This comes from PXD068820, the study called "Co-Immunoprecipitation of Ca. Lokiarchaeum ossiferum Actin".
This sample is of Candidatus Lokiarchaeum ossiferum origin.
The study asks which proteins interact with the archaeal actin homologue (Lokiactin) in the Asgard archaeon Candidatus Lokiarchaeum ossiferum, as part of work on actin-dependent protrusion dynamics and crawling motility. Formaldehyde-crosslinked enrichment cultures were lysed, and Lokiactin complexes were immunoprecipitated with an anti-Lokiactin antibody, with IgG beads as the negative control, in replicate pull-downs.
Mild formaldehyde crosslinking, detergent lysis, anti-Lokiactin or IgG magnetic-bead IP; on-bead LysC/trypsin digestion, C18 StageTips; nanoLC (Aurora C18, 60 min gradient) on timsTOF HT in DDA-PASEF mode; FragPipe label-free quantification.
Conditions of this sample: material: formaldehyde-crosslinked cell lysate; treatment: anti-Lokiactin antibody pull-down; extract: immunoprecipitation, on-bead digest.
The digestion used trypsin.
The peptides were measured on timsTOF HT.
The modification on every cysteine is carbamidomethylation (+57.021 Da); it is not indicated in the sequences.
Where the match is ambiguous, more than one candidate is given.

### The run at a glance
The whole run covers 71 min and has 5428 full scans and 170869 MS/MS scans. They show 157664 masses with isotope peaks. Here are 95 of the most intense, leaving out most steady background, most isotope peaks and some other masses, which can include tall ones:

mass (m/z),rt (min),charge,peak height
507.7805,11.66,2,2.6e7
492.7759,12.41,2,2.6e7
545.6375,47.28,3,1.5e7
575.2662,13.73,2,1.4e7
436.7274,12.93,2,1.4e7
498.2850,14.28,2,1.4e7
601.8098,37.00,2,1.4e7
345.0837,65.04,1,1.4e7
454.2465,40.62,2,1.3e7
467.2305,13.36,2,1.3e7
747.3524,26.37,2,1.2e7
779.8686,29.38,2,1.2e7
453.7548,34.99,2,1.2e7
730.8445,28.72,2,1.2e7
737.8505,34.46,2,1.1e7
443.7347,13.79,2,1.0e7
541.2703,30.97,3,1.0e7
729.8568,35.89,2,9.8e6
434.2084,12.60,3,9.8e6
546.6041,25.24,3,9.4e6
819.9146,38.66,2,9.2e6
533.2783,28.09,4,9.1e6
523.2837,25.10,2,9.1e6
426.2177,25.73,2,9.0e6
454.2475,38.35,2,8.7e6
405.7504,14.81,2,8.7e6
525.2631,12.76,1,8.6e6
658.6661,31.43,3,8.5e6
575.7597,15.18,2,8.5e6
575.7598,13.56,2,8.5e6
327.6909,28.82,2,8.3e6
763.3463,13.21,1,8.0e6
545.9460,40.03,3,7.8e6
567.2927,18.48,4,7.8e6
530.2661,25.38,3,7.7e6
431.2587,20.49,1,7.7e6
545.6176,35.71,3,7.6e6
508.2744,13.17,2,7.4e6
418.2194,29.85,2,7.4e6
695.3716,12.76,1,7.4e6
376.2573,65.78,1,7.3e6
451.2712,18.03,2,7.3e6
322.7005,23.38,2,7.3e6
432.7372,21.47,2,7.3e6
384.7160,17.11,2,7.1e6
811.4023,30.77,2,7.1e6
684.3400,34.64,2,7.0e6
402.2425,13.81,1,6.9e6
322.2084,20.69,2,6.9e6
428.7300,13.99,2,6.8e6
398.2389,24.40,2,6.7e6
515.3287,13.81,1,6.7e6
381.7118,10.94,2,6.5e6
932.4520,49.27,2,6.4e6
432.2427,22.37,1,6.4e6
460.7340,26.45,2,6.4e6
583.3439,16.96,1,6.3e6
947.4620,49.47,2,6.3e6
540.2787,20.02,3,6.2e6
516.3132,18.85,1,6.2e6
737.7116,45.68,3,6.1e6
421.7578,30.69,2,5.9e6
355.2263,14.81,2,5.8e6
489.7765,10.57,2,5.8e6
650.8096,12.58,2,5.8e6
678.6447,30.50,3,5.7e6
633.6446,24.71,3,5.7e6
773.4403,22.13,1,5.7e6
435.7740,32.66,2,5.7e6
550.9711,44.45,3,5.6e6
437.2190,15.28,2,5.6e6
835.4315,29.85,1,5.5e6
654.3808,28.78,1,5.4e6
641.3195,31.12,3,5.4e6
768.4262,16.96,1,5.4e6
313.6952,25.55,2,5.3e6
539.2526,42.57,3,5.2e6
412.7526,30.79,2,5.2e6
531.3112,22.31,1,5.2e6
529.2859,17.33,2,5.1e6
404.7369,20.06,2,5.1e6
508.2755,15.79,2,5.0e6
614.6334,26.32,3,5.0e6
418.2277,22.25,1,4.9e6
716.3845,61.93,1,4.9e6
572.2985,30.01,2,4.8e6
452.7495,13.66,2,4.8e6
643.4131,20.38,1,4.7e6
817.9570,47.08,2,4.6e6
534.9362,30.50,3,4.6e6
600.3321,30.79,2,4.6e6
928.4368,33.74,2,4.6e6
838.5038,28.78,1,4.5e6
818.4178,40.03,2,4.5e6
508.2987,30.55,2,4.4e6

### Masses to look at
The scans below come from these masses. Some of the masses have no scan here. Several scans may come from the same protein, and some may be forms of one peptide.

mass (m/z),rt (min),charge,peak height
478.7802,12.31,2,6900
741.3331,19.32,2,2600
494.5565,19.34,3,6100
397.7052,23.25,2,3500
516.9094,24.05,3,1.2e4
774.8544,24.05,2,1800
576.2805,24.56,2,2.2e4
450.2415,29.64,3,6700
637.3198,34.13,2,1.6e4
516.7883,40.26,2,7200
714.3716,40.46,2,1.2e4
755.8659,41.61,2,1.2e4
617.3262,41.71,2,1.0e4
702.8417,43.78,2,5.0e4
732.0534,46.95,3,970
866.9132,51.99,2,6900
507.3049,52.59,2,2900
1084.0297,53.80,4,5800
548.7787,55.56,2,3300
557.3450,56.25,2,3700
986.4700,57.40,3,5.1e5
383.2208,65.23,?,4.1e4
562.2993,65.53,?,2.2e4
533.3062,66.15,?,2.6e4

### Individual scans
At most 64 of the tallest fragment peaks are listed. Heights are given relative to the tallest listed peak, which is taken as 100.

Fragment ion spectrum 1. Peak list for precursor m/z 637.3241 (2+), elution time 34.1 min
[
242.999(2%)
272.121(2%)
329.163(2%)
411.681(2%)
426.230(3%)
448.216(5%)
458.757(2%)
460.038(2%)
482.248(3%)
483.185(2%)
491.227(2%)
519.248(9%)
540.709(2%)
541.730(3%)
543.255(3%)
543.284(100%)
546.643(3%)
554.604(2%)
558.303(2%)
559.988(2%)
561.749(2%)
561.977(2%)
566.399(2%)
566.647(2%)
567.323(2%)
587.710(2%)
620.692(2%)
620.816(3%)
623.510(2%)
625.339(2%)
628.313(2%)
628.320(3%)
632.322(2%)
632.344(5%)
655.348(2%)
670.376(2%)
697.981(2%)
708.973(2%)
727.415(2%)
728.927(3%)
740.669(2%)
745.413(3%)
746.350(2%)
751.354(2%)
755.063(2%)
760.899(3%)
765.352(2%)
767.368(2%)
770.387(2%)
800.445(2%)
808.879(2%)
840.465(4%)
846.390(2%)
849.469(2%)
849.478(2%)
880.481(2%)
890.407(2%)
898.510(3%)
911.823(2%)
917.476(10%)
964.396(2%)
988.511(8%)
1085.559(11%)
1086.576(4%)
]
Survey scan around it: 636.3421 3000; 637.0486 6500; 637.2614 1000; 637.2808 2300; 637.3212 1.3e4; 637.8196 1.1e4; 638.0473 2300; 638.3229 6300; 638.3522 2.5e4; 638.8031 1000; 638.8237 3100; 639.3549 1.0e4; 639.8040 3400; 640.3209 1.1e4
ID: STPAGDILAEGSR 99%
Source protein: Tungsten-containing aldehyde ferredoxin oxidoreductase (NEF87_000184, A0ABY6HK49)
Ions assigned:
* 448.216 = y4
* 519.248 = y5
* 632.344 = y6
* 745.413 = y7
* 917.476 = y9
* 988.511 = y10
* 1085.559 = y11
* 543.284 = y11^2
* 727.415 = y7-H2O
* 628.320 = p-H2O^2

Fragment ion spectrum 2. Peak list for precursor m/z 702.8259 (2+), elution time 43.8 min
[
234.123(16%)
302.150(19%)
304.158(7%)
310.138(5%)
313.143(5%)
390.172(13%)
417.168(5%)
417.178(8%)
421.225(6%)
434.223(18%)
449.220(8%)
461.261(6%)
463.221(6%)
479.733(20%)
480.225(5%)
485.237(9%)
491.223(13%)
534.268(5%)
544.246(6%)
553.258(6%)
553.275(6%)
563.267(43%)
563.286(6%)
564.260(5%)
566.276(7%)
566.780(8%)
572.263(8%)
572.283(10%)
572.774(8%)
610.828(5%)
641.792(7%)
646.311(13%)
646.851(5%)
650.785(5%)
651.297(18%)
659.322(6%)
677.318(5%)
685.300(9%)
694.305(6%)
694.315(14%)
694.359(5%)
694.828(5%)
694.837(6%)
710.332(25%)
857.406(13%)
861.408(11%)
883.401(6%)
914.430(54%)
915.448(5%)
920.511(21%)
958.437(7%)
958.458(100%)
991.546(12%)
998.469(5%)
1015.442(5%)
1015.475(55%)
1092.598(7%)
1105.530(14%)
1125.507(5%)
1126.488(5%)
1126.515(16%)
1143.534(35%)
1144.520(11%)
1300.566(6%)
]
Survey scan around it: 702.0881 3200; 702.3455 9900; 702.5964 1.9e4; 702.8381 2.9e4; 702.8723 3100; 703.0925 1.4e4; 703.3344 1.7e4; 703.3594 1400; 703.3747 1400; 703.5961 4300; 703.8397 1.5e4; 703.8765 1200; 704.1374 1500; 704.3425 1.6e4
ID: NFQTGFFETADK 99%
Source protein: Tungsten-containing aldehyde ferredoxin oxidoreductase (NEF87_000184, A0ABY6HK49)
Ions assigned:
* 434.223 = y4
* 563.267 = y5
* 710.332 = y6
* 857.406 = y7
* 914.430 = y8
* 1015.475 = y9
* 1143.534 = y10
* 572.263 = y10^2
* 390.172 = b3
* 491.223 = b4
* 1126.515 = y10-NH3
* 677.318 = b6-H2O
* 1125.507 = b10-H2O
* 1126.488 = b10-NH3
* 234.123 = a2
* 694.315 = p-NH3^2

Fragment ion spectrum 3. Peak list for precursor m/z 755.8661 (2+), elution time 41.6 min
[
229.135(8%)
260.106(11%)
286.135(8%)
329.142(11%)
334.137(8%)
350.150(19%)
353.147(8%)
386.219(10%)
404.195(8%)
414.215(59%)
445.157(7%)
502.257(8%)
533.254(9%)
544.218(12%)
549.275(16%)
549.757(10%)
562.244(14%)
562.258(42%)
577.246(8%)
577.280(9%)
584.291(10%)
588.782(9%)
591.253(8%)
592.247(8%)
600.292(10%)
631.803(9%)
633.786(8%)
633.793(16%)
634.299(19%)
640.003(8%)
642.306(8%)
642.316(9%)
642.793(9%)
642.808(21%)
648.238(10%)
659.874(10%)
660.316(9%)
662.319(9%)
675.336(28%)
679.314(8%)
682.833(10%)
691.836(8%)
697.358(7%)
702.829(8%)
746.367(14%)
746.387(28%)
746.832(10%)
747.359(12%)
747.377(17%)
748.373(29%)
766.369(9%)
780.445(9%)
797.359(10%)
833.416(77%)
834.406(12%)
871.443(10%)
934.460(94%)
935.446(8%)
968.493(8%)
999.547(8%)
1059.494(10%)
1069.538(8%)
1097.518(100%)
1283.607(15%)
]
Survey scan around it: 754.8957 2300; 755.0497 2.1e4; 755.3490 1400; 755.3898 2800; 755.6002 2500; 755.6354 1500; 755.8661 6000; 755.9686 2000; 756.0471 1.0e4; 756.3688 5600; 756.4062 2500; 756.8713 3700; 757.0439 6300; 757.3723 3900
ID: AGVWYTSAIDGGSAR 99%
Source protein: pyruvate synthase (NEF87_002875, A0ABY6HSU5)
Ions assigned:
* 562.258 = y6
* 675.336 = y7
* 746.387 = y8
* 833.416 = y9
* 934.460 = y10
* 1097.518 = y11
* 549.275 = y11^2
* 1283.607 = y12
* 642.306 = y12^2
* 691.836 = y13^2
* 414.215 = b4
* 577.280 = b5
* 633.793 = y12-NH3^2
* 682.833 = y13-H2O^2
* 660.316 = b6-H2O
* 386.219 = a4
* 747.359 = p-NH3^2
* 350.150 = internal WY
* 634.299 = y12-NH3^2 isotope

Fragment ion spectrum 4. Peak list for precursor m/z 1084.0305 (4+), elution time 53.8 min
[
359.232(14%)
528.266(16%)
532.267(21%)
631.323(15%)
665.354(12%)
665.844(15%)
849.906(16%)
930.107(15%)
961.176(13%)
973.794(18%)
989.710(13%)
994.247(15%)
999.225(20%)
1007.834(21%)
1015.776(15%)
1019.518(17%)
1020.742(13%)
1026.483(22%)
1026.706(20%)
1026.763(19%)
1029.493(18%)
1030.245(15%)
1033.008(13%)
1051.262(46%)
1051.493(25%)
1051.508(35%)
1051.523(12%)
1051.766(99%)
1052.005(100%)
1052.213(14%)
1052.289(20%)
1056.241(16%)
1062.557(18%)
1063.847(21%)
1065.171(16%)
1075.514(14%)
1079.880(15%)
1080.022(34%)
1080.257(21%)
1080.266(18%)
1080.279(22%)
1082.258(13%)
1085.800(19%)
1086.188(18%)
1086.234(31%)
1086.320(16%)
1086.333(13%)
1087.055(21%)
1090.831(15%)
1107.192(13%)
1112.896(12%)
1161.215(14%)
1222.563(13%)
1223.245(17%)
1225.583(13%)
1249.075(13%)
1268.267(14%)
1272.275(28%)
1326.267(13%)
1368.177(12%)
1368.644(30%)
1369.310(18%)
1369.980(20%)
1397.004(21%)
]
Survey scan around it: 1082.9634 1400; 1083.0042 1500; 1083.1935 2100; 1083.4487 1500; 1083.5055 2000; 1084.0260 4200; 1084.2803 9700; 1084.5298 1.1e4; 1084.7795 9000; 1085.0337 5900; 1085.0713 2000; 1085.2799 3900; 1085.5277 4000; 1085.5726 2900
ID: VFSKGDIEHGFINEDIDNENKIAILMNETEGDIVGYHR with an M+1 precursor 45%; else VFSKGDIEHGFIN[Deamidated]EDIDNENKIAILMNETEGDIVGYHR 5%
Source protein: Uncharacterized protein (NEF87_005006, A0ABY6I1P3), if the peptide is right
Ions assigned, taking the likeliest candidate:
* 532.267 = y4
* 631.323 = y5
* 1087.055 = y19^2
* 1107.192 = y29^3
* 665.844 = b12^2

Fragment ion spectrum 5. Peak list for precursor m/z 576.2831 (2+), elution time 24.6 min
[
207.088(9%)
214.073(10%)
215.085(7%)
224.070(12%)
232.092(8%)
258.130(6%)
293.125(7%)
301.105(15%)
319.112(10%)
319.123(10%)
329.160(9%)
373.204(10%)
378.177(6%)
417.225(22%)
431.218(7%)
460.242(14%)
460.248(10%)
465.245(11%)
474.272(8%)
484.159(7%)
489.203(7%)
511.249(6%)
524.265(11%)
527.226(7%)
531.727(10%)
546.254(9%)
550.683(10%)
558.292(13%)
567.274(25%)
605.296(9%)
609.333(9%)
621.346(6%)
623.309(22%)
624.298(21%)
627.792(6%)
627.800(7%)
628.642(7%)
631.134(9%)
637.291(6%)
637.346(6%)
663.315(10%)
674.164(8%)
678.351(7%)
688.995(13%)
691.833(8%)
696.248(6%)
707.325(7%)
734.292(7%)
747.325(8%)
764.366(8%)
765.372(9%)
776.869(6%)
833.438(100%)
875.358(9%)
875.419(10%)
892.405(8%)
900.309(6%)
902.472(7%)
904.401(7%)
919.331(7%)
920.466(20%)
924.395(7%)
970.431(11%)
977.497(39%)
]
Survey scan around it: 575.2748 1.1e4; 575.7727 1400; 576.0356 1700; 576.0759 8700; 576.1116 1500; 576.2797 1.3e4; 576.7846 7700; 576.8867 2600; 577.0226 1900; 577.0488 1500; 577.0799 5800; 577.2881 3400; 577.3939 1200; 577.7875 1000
ID: no confident match

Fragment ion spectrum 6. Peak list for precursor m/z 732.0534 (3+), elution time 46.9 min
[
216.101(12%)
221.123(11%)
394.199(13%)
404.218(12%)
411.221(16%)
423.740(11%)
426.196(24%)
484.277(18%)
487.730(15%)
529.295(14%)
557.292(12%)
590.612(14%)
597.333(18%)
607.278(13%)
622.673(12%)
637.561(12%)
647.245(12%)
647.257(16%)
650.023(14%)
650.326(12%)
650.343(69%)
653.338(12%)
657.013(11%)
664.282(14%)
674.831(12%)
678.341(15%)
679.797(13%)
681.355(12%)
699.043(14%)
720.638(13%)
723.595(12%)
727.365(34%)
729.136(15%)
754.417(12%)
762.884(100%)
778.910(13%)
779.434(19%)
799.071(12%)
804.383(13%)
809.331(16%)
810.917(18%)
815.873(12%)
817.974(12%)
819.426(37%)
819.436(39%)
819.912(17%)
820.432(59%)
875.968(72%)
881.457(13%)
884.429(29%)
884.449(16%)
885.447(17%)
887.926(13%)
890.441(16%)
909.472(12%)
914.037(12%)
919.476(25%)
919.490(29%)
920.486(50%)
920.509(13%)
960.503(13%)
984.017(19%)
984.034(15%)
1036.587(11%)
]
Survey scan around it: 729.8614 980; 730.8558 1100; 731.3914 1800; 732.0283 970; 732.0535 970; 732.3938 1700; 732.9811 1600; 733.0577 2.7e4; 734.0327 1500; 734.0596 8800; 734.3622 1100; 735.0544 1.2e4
ID: VEQSIIANNVEIADHCIIR 90%
Source protein: Bifunctional protein GlmU (NEF87_004029, A0ABY6HZ72)
Ions assigned:
* 884.449 = y7
* 727.365 = y12^2
* 762.884 = y13^2
* 819.426 = y14^2
* 875.968 = y15^2
* 919.490 = y16^2
* 557.292 = b5
* 681.355 = y5-NH3
* 810.917 = y14-NH3^2
* 426.196 = b4-H2O
* 529.295 = a5
* 885.447 = y7 isotope

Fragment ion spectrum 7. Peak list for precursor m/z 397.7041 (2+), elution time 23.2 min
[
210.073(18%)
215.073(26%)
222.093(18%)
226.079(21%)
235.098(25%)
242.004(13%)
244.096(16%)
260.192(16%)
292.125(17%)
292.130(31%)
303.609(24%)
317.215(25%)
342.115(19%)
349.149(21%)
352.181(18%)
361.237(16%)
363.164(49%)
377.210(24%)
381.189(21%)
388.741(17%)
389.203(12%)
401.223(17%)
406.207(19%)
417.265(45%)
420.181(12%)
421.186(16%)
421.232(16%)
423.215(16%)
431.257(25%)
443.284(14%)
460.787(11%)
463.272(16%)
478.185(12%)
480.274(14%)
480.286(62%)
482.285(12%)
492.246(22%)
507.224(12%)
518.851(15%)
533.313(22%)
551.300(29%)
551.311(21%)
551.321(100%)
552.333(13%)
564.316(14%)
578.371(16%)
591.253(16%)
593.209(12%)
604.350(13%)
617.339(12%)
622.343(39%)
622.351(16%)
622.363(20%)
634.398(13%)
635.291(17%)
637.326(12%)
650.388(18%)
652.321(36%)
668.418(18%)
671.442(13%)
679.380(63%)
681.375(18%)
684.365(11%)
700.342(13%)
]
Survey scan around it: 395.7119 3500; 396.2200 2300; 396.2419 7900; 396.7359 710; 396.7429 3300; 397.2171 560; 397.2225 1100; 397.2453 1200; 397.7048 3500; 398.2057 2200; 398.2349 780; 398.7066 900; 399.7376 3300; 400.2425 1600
ID: unknown

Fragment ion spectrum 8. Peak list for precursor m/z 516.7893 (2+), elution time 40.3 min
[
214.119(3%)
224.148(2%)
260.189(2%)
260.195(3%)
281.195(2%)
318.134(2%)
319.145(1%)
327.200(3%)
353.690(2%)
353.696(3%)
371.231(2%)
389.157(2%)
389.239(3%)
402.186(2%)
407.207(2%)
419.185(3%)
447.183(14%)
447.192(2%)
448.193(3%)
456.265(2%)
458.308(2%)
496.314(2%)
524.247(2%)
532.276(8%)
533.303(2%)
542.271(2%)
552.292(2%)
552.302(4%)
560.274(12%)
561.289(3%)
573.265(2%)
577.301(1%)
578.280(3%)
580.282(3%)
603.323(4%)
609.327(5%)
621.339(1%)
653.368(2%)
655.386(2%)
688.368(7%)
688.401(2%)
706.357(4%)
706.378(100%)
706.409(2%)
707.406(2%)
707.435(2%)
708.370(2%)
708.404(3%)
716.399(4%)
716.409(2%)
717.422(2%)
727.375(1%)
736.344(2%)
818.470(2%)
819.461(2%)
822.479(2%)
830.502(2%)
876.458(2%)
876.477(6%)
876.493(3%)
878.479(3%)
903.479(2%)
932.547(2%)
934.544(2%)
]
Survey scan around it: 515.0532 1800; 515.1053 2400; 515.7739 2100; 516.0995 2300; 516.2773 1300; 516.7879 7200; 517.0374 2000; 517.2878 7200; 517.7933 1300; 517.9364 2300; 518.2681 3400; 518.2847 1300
ID: GVGIPGYELK 99%
Source protein: Tungsten-containing aldehyde ferredoxin oxidoreductase (NEF87_000184, A0ABY6HK49)
Ions assigned:
* 260.195 = y2
* 389.239 = y3
* 552.302 = y4
* 609.327 = y5
* 706.378 = y6
* 353.690 = y6^2
* 819.461 = y7
* 876.477 = y8
* 214.119 = b3
* 327.200 = b4
* 371.231 = y3-H2O
* 688.368 = y6-H2O
* 447.183 = internal PGYE
* 560.274 = internal PGYEL

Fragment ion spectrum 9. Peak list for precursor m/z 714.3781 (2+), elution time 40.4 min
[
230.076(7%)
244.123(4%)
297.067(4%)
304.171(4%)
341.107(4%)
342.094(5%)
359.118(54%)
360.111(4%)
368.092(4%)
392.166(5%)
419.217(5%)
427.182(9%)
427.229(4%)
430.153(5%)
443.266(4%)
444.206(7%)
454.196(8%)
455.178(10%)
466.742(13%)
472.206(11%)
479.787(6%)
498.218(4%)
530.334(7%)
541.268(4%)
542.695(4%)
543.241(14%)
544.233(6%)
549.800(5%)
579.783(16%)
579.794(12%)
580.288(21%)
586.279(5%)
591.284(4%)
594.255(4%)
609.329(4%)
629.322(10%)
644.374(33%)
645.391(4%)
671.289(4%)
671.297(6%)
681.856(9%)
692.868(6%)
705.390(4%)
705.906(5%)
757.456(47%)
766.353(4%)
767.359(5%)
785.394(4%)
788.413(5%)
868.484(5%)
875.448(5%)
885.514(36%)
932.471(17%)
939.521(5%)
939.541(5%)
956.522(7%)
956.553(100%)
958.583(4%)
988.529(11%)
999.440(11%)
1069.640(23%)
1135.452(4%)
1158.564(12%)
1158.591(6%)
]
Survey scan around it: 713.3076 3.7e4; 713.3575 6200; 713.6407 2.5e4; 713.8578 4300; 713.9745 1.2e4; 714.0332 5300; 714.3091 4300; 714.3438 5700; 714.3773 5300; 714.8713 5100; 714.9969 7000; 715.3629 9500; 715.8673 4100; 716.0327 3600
ID: DNEIAQLNAQIAK 99%
Source protein: Chromosome partition protein Smc (NEF87_004941, A0ABY6HYP9)
Ions assigned:
* 530.334 = y5
* 644.374 = y6
* 757.456 = y7
* 885.514 = y8
* 443.266 = y8^2
* 956.553 = y9
* 1069.640 = y10
* 230.076 = b2
* 359.118 = b3
* 472.206 = b4
* 543.241 = b5
* 671.297 = b6
* 868.484 = y8-NH3
* 939.521 = y9-NH3
* 341.107 = b3-H2O
* 342.094 = b3-NH3
* 454.196 = b4-H2O
* 455.178 = b4-NH3
* 767.359 = b7-NH3
* 444.206 = a4
* 427.229 = internal AQLN

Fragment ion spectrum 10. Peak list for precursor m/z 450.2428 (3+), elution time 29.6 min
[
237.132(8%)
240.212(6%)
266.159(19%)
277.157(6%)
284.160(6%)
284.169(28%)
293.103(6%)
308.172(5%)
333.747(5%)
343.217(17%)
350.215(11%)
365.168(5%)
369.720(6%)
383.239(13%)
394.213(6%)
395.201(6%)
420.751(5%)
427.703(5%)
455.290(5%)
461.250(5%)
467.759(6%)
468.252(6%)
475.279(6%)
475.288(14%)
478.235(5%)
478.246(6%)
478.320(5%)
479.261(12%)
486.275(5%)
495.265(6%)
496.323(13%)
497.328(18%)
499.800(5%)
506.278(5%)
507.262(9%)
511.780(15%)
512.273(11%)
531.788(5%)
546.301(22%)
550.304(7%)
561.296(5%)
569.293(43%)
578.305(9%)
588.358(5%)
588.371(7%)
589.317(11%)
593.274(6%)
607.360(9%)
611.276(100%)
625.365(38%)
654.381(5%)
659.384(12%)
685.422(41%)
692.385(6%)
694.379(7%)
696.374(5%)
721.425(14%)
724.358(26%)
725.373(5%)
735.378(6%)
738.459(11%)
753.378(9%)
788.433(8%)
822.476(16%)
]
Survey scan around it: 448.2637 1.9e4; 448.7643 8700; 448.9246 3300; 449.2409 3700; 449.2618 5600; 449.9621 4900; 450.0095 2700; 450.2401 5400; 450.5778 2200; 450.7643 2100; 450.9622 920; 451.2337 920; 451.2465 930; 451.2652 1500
ID: HISGTDLELVHK 99%
Source protein: Small ribosomal subunit protein uS13 (rps13, A0ABY6I0N7)
Ions assigned:
* 284.169 = y2
* 383.239 = y3
* 496.323 = y4
* 625.365 = y5
* 738.459 = y6
* 506.278 = y9^2
* 395.201 = b4
* 611.276 = b6
* 724.358 = b7
* 266.159 = y2-H2O
* 607.360 = y5-H2O
* 721.425 = y6-NH3
* 478.246 = b5-H2O
* 593.274 = b6-H2O
* 350.215 = internal LVH
* 479.261 = internal ELVH

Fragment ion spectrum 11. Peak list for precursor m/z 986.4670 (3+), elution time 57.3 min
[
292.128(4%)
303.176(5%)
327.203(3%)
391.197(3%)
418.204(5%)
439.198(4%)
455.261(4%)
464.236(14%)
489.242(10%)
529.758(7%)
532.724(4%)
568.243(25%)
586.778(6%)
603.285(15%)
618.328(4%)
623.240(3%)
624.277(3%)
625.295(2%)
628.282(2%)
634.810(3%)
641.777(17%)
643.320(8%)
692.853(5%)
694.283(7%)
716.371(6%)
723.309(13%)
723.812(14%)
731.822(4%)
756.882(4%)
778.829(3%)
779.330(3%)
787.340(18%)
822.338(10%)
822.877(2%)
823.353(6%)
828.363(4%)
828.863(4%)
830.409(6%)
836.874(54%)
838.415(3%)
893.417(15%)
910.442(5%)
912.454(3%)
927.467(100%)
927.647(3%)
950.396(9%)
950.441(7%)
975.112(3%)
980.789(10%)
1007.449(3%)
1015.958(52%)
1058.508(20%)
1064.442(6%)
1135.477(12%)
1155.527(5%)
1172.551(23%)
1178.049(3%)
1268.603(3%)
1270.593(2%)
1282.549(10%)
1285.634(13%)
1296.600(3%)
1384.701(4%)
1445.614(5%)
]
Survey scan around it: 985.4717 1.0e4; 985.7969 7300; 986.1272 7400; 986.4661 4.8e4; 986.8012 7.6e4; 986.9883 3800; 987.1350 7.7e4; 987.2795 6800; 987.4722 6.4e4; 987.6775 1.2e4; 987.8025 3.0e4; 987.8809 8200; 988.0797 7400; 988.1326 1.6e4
ID: no confident match

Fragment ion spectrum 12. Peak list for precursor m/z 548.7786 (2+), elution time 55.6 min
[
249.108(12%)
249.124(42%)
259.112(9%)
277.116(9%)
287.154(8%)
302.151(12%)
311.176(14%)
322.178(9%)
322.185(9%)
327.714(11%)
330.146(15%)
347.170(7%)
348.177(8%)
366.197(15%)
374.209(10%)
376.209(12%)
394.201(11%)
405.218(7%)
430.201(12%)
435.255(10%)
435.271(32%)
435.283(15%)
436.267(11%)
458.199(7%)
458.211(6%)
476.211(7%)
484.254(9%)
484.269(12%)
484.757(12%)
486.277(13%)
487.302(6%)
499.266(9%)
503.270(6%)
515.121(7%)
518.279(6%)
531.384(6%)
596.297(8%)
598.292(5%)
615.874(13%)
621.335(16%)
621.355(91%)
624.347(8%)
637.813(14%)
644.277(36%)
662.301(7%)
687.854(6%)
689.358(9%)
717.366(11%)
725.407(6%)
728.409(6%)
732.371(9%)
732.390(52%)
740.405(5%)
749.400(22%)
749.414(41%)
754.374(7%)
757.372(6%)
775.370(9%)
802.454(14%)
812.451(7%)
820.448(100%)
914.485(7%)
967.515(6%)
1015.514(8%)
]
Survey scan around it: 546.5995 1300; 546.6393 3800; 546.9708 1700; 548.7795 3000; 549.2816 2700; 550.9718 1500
ID: EFAQWLFR 99%
Source protein: TIGR00266 family protein (NEF87_002052, A0ABY6HQK7)
Ions assigned:
* 322.185 = y2
* 435.271 = y3
* 621.355 = y4
* 311.176 = y4^2
* 749.414 = y5
* 820.448 = y6
* 967.515 = y7
* 484.254 = y7^2
* 277.116 = b2
* 476.211 = b4
* 662.301 = b5
* 775.370 = b6
* 732.390 = y5-NH3
* 259.112 = b2-H2O
* 330.146 = b3-H2O
* 458.199 = b4-H2O
* 644.277 = b5-H2O
* 757.372 = b6-H2O
* 249.124 = a2
* 347.170 = internal FAQ
* 499.266 = internal AQWL

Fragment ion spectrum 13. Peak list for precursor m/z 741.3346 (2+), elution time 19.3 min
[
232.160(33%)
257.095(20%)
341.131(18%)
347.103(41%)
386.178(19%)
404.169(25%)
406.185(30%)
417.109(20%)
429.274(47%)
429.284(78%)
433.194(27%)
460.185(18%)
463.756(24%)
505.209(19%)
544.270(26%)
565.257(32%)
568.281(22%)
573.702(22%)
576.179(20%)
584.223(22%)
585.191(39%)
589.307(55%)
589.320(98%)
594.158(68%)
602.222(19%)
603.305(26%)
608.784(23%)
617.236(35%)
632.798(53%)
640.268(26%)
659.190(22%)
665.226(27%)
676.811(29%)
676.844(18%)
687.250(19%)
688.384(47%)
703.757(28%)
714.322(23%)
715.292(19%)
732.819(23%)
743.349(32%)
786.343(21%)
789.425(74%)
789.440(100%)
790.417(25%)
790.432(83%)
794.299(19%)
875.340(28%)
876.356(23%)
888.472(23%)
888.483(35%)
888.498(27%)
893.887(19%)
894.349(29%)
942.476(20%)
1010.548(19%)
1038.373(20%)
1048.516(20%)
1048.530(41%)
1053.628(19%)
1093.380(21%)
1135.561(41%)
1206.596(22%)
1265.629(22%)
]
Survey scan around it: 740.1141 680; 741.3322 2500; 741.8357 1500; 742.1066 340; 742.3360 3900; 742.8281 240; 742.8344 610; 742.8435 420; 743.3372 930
ID: GCESCVTVCPGKK 99%
Source protein: pyruvate synthase (NEF87_002875, A0ABY6HSU5)
Ions assigned:
* 429.284 = y4
* 589.307 = y5
* 688.384 = y6
* 789.425 = y7
* 888.498 = y8
* 1048.530 = y9
* 1135.561 = y10
* 568.281 = y10^2
* 632.798 = y11^2
* 347.103 = b3
* 594.158 = b5
* 875.340 = b8-H2O
* 732.819 = p-NH3^2

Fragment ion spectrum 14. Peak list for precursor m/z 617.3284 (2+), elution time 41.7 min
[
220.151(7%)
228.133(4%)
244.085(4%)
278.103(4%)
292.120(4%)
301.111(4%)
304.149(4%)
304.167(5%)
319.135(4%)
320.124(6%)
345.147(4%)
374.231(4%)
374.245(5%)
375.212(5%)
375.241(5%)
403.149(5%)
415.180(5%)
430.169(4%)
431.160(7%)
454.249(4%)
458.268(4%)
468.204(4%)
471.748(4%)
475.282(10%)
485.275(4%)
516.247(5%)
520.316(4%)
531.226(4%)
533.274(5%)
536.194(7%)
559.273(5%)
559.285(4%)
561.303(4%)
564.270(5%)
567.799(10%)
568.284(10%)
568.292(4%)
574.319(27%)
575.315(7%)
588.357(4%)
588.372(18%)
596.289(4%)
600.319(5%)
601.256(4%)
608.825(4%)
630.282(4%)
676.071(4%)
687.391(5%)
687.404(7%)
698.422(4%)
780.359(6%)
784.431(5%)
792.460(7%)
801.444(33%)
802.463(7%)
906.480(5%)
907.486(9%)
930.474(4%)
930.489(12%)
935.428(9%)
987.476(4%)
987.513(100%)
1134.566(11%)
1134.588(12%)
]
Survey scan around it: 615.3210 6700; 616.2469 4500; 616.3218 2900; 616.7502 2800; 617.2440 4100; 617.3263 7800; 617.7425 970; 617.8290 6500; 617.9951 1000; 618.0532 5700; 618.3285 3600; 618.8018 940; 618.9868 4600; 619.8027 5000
ID: VFGENIAENLK 99%
Source protein: Uncharacterized protein (NEF87_005006, A0ABY6I1P3)
Ions assigned:
* 374.245 = y3
* 574.319 = y5
* 687.404 = y6
* 801.444 = y7
* 930.489 = y8
* 987.513 = y9
* 1134.588 = y10
* 567.799 = y10^2
* 304.167 = b3
* 485.275 = y4-H2O
* 784.431 = y7-NH3
* 559.285 = y10-NH3^2
* 608.825 = p-NH3^2
* 228.133 = internal NI

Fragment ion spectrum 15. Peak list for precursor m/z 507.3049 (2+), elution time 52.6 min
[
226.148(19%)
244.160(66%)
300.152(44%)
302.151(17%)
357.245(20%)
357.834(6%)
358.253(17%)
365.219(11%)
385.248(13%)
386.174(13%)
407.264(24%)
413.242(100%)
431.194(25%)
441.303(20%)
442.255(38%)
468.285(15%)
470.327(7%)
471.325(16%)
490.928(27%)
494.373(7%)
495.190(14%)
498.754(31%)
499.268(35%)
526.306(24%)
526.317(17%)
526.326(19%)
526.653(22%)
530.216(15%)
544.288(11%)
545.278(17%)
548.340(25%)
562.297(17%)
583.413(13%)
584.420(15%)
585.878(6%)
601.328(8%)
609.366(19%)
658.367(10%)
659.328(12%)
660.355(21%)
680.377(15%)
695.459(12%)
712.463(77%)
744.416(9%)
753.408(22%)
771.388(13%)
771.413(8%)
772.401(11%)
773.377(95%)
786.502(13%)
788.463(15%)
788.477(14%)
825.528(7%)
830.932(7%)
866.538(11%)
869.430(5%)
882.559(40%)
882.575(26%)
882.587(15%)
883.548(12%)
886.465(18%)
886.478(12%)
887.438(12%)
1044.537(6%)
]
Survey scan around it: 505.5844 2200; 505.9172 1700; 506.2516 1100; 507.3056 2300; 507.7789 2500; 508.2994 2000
ID: MGLEIIIPK 99%
Source protein: Bifunctional protein GlmU (NEF87_004029, A0ABY6HZ72)
Ions assigned:
* 244.160 = y2
* 357.245 = y3
* 470.327 = y4
* 583.413 = y5
* 712.463 = y6
* 825.528 = y7
* 882.559 = y8
* 302.151 = b3
* 431.194 = b4
* 544.288 = b5

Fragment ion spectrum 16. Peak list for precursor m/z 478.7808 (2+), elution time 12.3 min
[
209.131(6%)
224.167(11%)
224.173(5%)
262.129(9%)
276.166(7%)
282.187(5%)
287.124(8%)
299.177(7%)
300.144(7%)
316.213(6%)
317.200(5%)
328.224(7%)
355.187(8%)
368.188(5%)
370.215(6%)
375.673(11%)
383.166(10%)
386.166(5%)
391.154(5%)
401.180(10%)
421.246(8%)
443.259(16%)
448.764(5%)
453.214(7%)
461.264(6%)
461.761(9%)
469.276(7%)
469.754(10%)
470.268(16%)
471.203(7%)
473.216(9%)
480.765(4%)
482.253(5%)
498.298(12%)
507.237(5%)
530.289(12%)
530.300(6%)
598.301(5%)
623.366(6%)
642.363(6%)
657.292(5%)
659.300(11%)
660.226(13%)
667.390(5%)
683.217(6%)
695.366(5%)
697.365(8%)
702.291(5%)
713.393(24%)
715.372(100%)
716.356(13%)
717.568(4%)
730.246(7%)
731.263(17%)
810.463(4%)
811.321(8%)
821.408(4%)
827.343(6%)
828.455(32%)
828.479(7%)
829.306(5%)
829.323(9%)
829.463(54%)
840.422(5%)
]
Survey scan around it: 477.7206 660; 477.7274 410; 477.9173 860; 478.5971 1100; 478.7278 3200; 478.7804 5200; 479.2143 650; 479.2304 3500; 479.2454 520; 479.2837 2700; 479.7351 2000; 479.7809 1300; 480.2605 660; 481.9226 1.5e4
ID: KLNASQAPK 75%
Ions assigned:
* 443.259 = y4
* 530.289 = y5
* 715.372 = y7
* 828.455 = y8
* 642.363 = b6
* 713.393 = b7
* 697.365 = y7-H2O
* 224.173 = b2-H2O
* 470.268 = p-NH3^2
* 401.180 = internal NASQ

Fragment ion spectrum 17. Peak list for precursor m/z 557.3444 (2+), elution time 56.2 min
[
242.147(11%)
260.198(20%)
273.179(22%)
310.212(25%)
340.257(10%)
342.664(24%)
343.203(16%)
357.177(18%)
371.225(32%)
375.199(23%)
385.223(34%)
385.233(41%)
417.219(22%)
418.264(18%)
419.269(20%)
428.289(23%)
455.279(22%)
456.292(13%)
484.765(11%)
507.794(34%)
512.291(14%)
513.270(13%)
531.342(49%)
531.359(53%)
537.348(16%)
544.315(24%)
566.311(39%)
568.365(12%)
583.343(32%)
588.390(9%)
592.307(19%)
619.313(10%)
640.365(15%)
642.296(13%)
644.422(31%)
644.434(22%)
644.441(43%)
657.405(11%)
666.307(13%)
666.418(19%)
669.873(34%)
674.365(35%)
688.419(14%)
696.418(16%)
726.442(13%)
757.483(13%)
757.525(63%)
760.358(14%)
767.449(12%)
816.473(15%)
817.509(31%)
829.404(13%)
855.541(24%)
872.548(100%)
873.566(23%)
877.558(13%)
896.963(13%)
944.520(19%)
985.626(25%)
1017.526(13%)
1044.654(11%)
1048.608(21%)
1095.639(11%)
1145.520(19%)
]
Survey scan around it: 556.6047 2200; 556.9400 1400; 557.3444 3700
ID: AGIDLLIITGK 99%
Source protein: Tungsten-containing aldehyde ferredoxin oxidoreductase (NEF87_000184, A0ABY6HK49)
Ions assigned:
* 418.264 = y4
* 531.342 = y5
* 644.434 = y6
* 757.525 = y7
* 872.548 = y8
* 985.626 = y9
* 242.147 = b3
* 357.177 = b4
* 583.343 = b6
* 696.418 = b7
* 340.257 = internal LLI

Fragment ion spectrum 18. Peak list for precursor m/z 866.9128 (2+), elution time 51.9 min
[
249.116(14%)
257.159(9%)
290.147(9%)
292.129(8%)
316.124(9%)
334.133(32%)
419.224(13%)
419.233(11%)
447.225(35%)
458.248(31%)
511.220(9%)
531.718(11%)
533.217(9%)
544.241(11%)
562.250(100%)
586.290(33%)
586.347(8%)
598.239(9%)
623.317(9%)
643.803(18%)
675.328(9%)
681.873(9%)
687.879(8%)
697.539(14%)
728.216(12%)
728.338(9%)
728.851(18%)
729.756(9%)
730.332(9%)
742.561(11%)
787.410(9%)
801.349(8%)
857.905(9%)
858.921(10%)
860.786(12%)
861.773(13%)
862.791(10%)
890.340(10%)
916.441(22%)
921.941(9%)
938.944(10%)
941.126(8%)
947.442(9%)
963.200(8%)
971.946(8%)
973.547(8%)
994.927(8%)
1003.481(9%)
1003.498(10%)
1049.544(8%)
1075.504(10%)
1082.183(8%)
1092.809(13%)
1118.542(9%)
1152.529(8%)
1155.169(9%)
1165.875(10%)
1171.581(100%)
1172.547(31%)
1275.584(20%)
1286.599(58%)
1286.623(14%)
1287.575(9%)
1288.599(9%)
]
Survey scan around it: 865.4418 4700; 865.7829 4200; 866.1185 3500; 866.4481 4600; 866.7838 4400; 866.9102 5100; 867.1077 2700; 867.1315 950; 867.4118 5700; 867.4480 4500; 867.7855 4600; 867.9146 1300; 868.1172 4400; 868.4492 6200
ID: FEGIDPASEDTLPWR 99%
Source protein: Tungsten-containing aldehyde ferredoxin oxidoreductase (NEF87_000184, A0ABY6HK49)
Ions assigned:
* 458.248 = y3
* 787.410 = y6
* 916.441 = y7
* 1003.481 = y8
* 1171.581 = y10
* 586.290 = y10^2
* 1286.599 = y11
* 643.803 = y11^2
* 728.851 = y13^2
* 447.225 = b4
* 562.250 = b5
* 730.332 = b7
* 1275.584 = b12
* 316.124 = b3-H2O
* 544.241 = b5-H2O
* 857.905 = p-H2O^2

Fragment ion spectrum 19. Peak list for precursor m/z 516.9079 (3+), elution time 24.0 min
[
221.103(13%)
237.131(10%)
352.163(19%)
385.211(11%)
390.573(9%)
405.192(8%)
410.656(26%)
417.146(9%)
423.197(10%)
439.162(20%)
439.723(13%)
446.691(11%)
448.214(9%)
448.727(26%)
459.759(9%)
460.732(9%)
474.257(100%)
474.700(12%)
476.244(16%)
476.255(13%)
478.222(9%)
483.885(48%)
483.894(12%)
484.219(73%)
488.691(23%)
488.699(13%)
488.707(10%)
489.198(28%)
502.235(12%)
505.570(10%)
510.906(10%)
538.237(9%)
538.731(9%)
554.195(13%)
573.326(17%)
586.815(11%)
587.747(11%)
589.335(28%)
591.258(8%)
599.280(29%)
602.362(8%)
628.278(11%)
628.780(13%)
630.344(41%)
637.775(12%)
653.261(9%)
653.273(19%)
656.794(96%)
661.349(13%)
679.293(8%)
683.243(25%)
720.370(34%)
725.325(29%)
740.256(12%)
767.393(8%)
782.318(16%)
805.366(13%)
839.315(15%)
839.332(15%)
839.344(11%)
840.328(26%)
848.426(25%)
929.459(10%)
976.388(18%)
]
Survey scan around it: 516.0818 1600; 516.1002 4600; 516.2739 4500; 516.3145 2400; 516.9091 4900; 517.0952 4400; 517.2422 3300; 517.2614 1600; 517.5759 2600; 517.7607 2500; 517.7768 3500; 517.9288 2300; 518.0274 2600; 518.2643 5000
ID: VHDWDEHGVPTEK 99%
Source protein: Tungsten-containing aldehyde ferredoxin oxidoreductase (NEF87_000184, A0ABY6HK49)
Ions assigned:
* 474.257 = y4
* 573.326 = y5
* 630.344 = y6
* 767.393 = y7
* 448.727 = y8^2
* 599.280 = y10^2
* 656.794 = y11^2
* 725.325 = y12^2
* 483.885 = y12^3
* 237.131 = b2
* 352.163 = b3
* 538.237 = b4
* 653.273 = b5
* 782.318 = b6
* 976.388 = b8
* 488.699 = b8^2
* 439.723 = y8-H2O^2
* 628.278 = b11-H2O^2
* 510.906 = p-H2O^3
* 423.197 = internal EHGV
* 484.219 = y12^3 isotope
* 628.780 = b11-H2O^2 isotope

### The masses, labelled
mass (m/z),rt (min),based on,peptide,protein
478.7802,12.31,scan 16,KLNASQAPK (uncertain),-
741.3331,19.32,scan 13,GCESCVTVCPGKK,pyruvate synthase (A0ABY6HSU5)
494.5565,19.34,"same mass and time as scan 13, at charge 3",GCESCVTVCPGKK,pyruvate synthase (A0ABY6HSU5)
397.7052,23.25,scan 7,unknown,-
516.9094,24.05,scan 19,VHDWDEHGVPTEK,Tungsten-containing aldehyde ferredoxin oxidoreductase (A0ABY6HK49)
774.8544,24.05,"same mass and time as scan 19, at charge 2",VHDWDEHGVPTEK,Tungsten-containing aldehyde ferredoxin oxidoreductase (A0ABY6HK49)
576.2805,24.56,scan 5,unknown,-
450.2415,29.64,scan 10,HISGTDLELVHK,rps13
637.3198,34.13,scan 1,STPAGDILAEGSR,Tungsten-containing aldehyde ferredoxin oxidoreductase (A0ABY6HK49)
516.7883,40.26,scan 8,GVGIPGYELK,Tungsten-containing aldehyde ferredoxin oxidoreductase (A0ABY6HK49)
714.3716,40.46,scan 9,DNEIAQLNAQIAK,Chromosome partition protein Smc (A0ABY6HYP9)
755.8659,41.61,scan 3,AGVWYTSAIDGGSAR,pyruvate synthase (A0ABY6HSU5)
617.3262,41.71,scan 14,VFGENIAENLK,Uncharacterized protein (A0ABY6I1P3)
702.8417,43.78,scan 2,NFQTGFFETADK,Tungsten-containing aldehyde ferredoxin oxidoreductase (A0ABY6HK49)
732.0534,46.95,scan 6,VEQSIIANNVEIADHCIIR,Bifunctional protein GlmU (A0ABY6HZ72)
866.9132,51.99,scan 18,FEGIDPASEDTLPWR,Tungsten-containing aldehyde ferredoxin oxidoreductase (A0ABY6HK49)
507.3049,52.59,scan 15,MGLEIIIPK,Bifunctional protein GlmU (A0ABY6HZ72)
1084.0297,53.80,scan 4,VFSKGDIEHGFINEDIDNENKIAILMNETEGDIVGYHR with an M+1 precursor (only a guess),"Uncharacterized protein (A0ABY6I1P3), if the peptide is right"
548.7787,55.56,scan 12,EFAQWLFR,TIGR00266 family protein (A0ABY6HQK7)
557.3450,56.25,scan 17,AGIDLLIITGK,Tungsten-containing aldehyde ferredoxin oxidoreductase (A0ABY6HK49)
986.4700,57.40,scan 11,unknown,-
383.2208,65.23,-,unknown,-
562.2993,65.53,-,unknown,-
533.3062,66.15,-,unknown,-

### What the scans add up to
- Scans 1, 2, 8, 17, 18 and 19: 6 peptides of Tungsten-containing aldehyde ferredoxin oxidoreductase (NEF87_000184, A0ABY6HK49). These scans cover residues 106-116, 260-271, 402-414, 433-442, 557-571 and 602-614 of its 628 residues.
- Scans 3 and 13: 2 peptides of pyruvate synthase (NEF87_002875, A0ABY6HSU5). These scans cover residues 229-243 and 297-309 of its 326 residues.
- Scans 6 and 15: 2 peptides of Bifunctional protein GlmU (NEF87_004029, A0ABY6HZ72). These scans cover residues 80-88 and 342-360 of its 390 residues.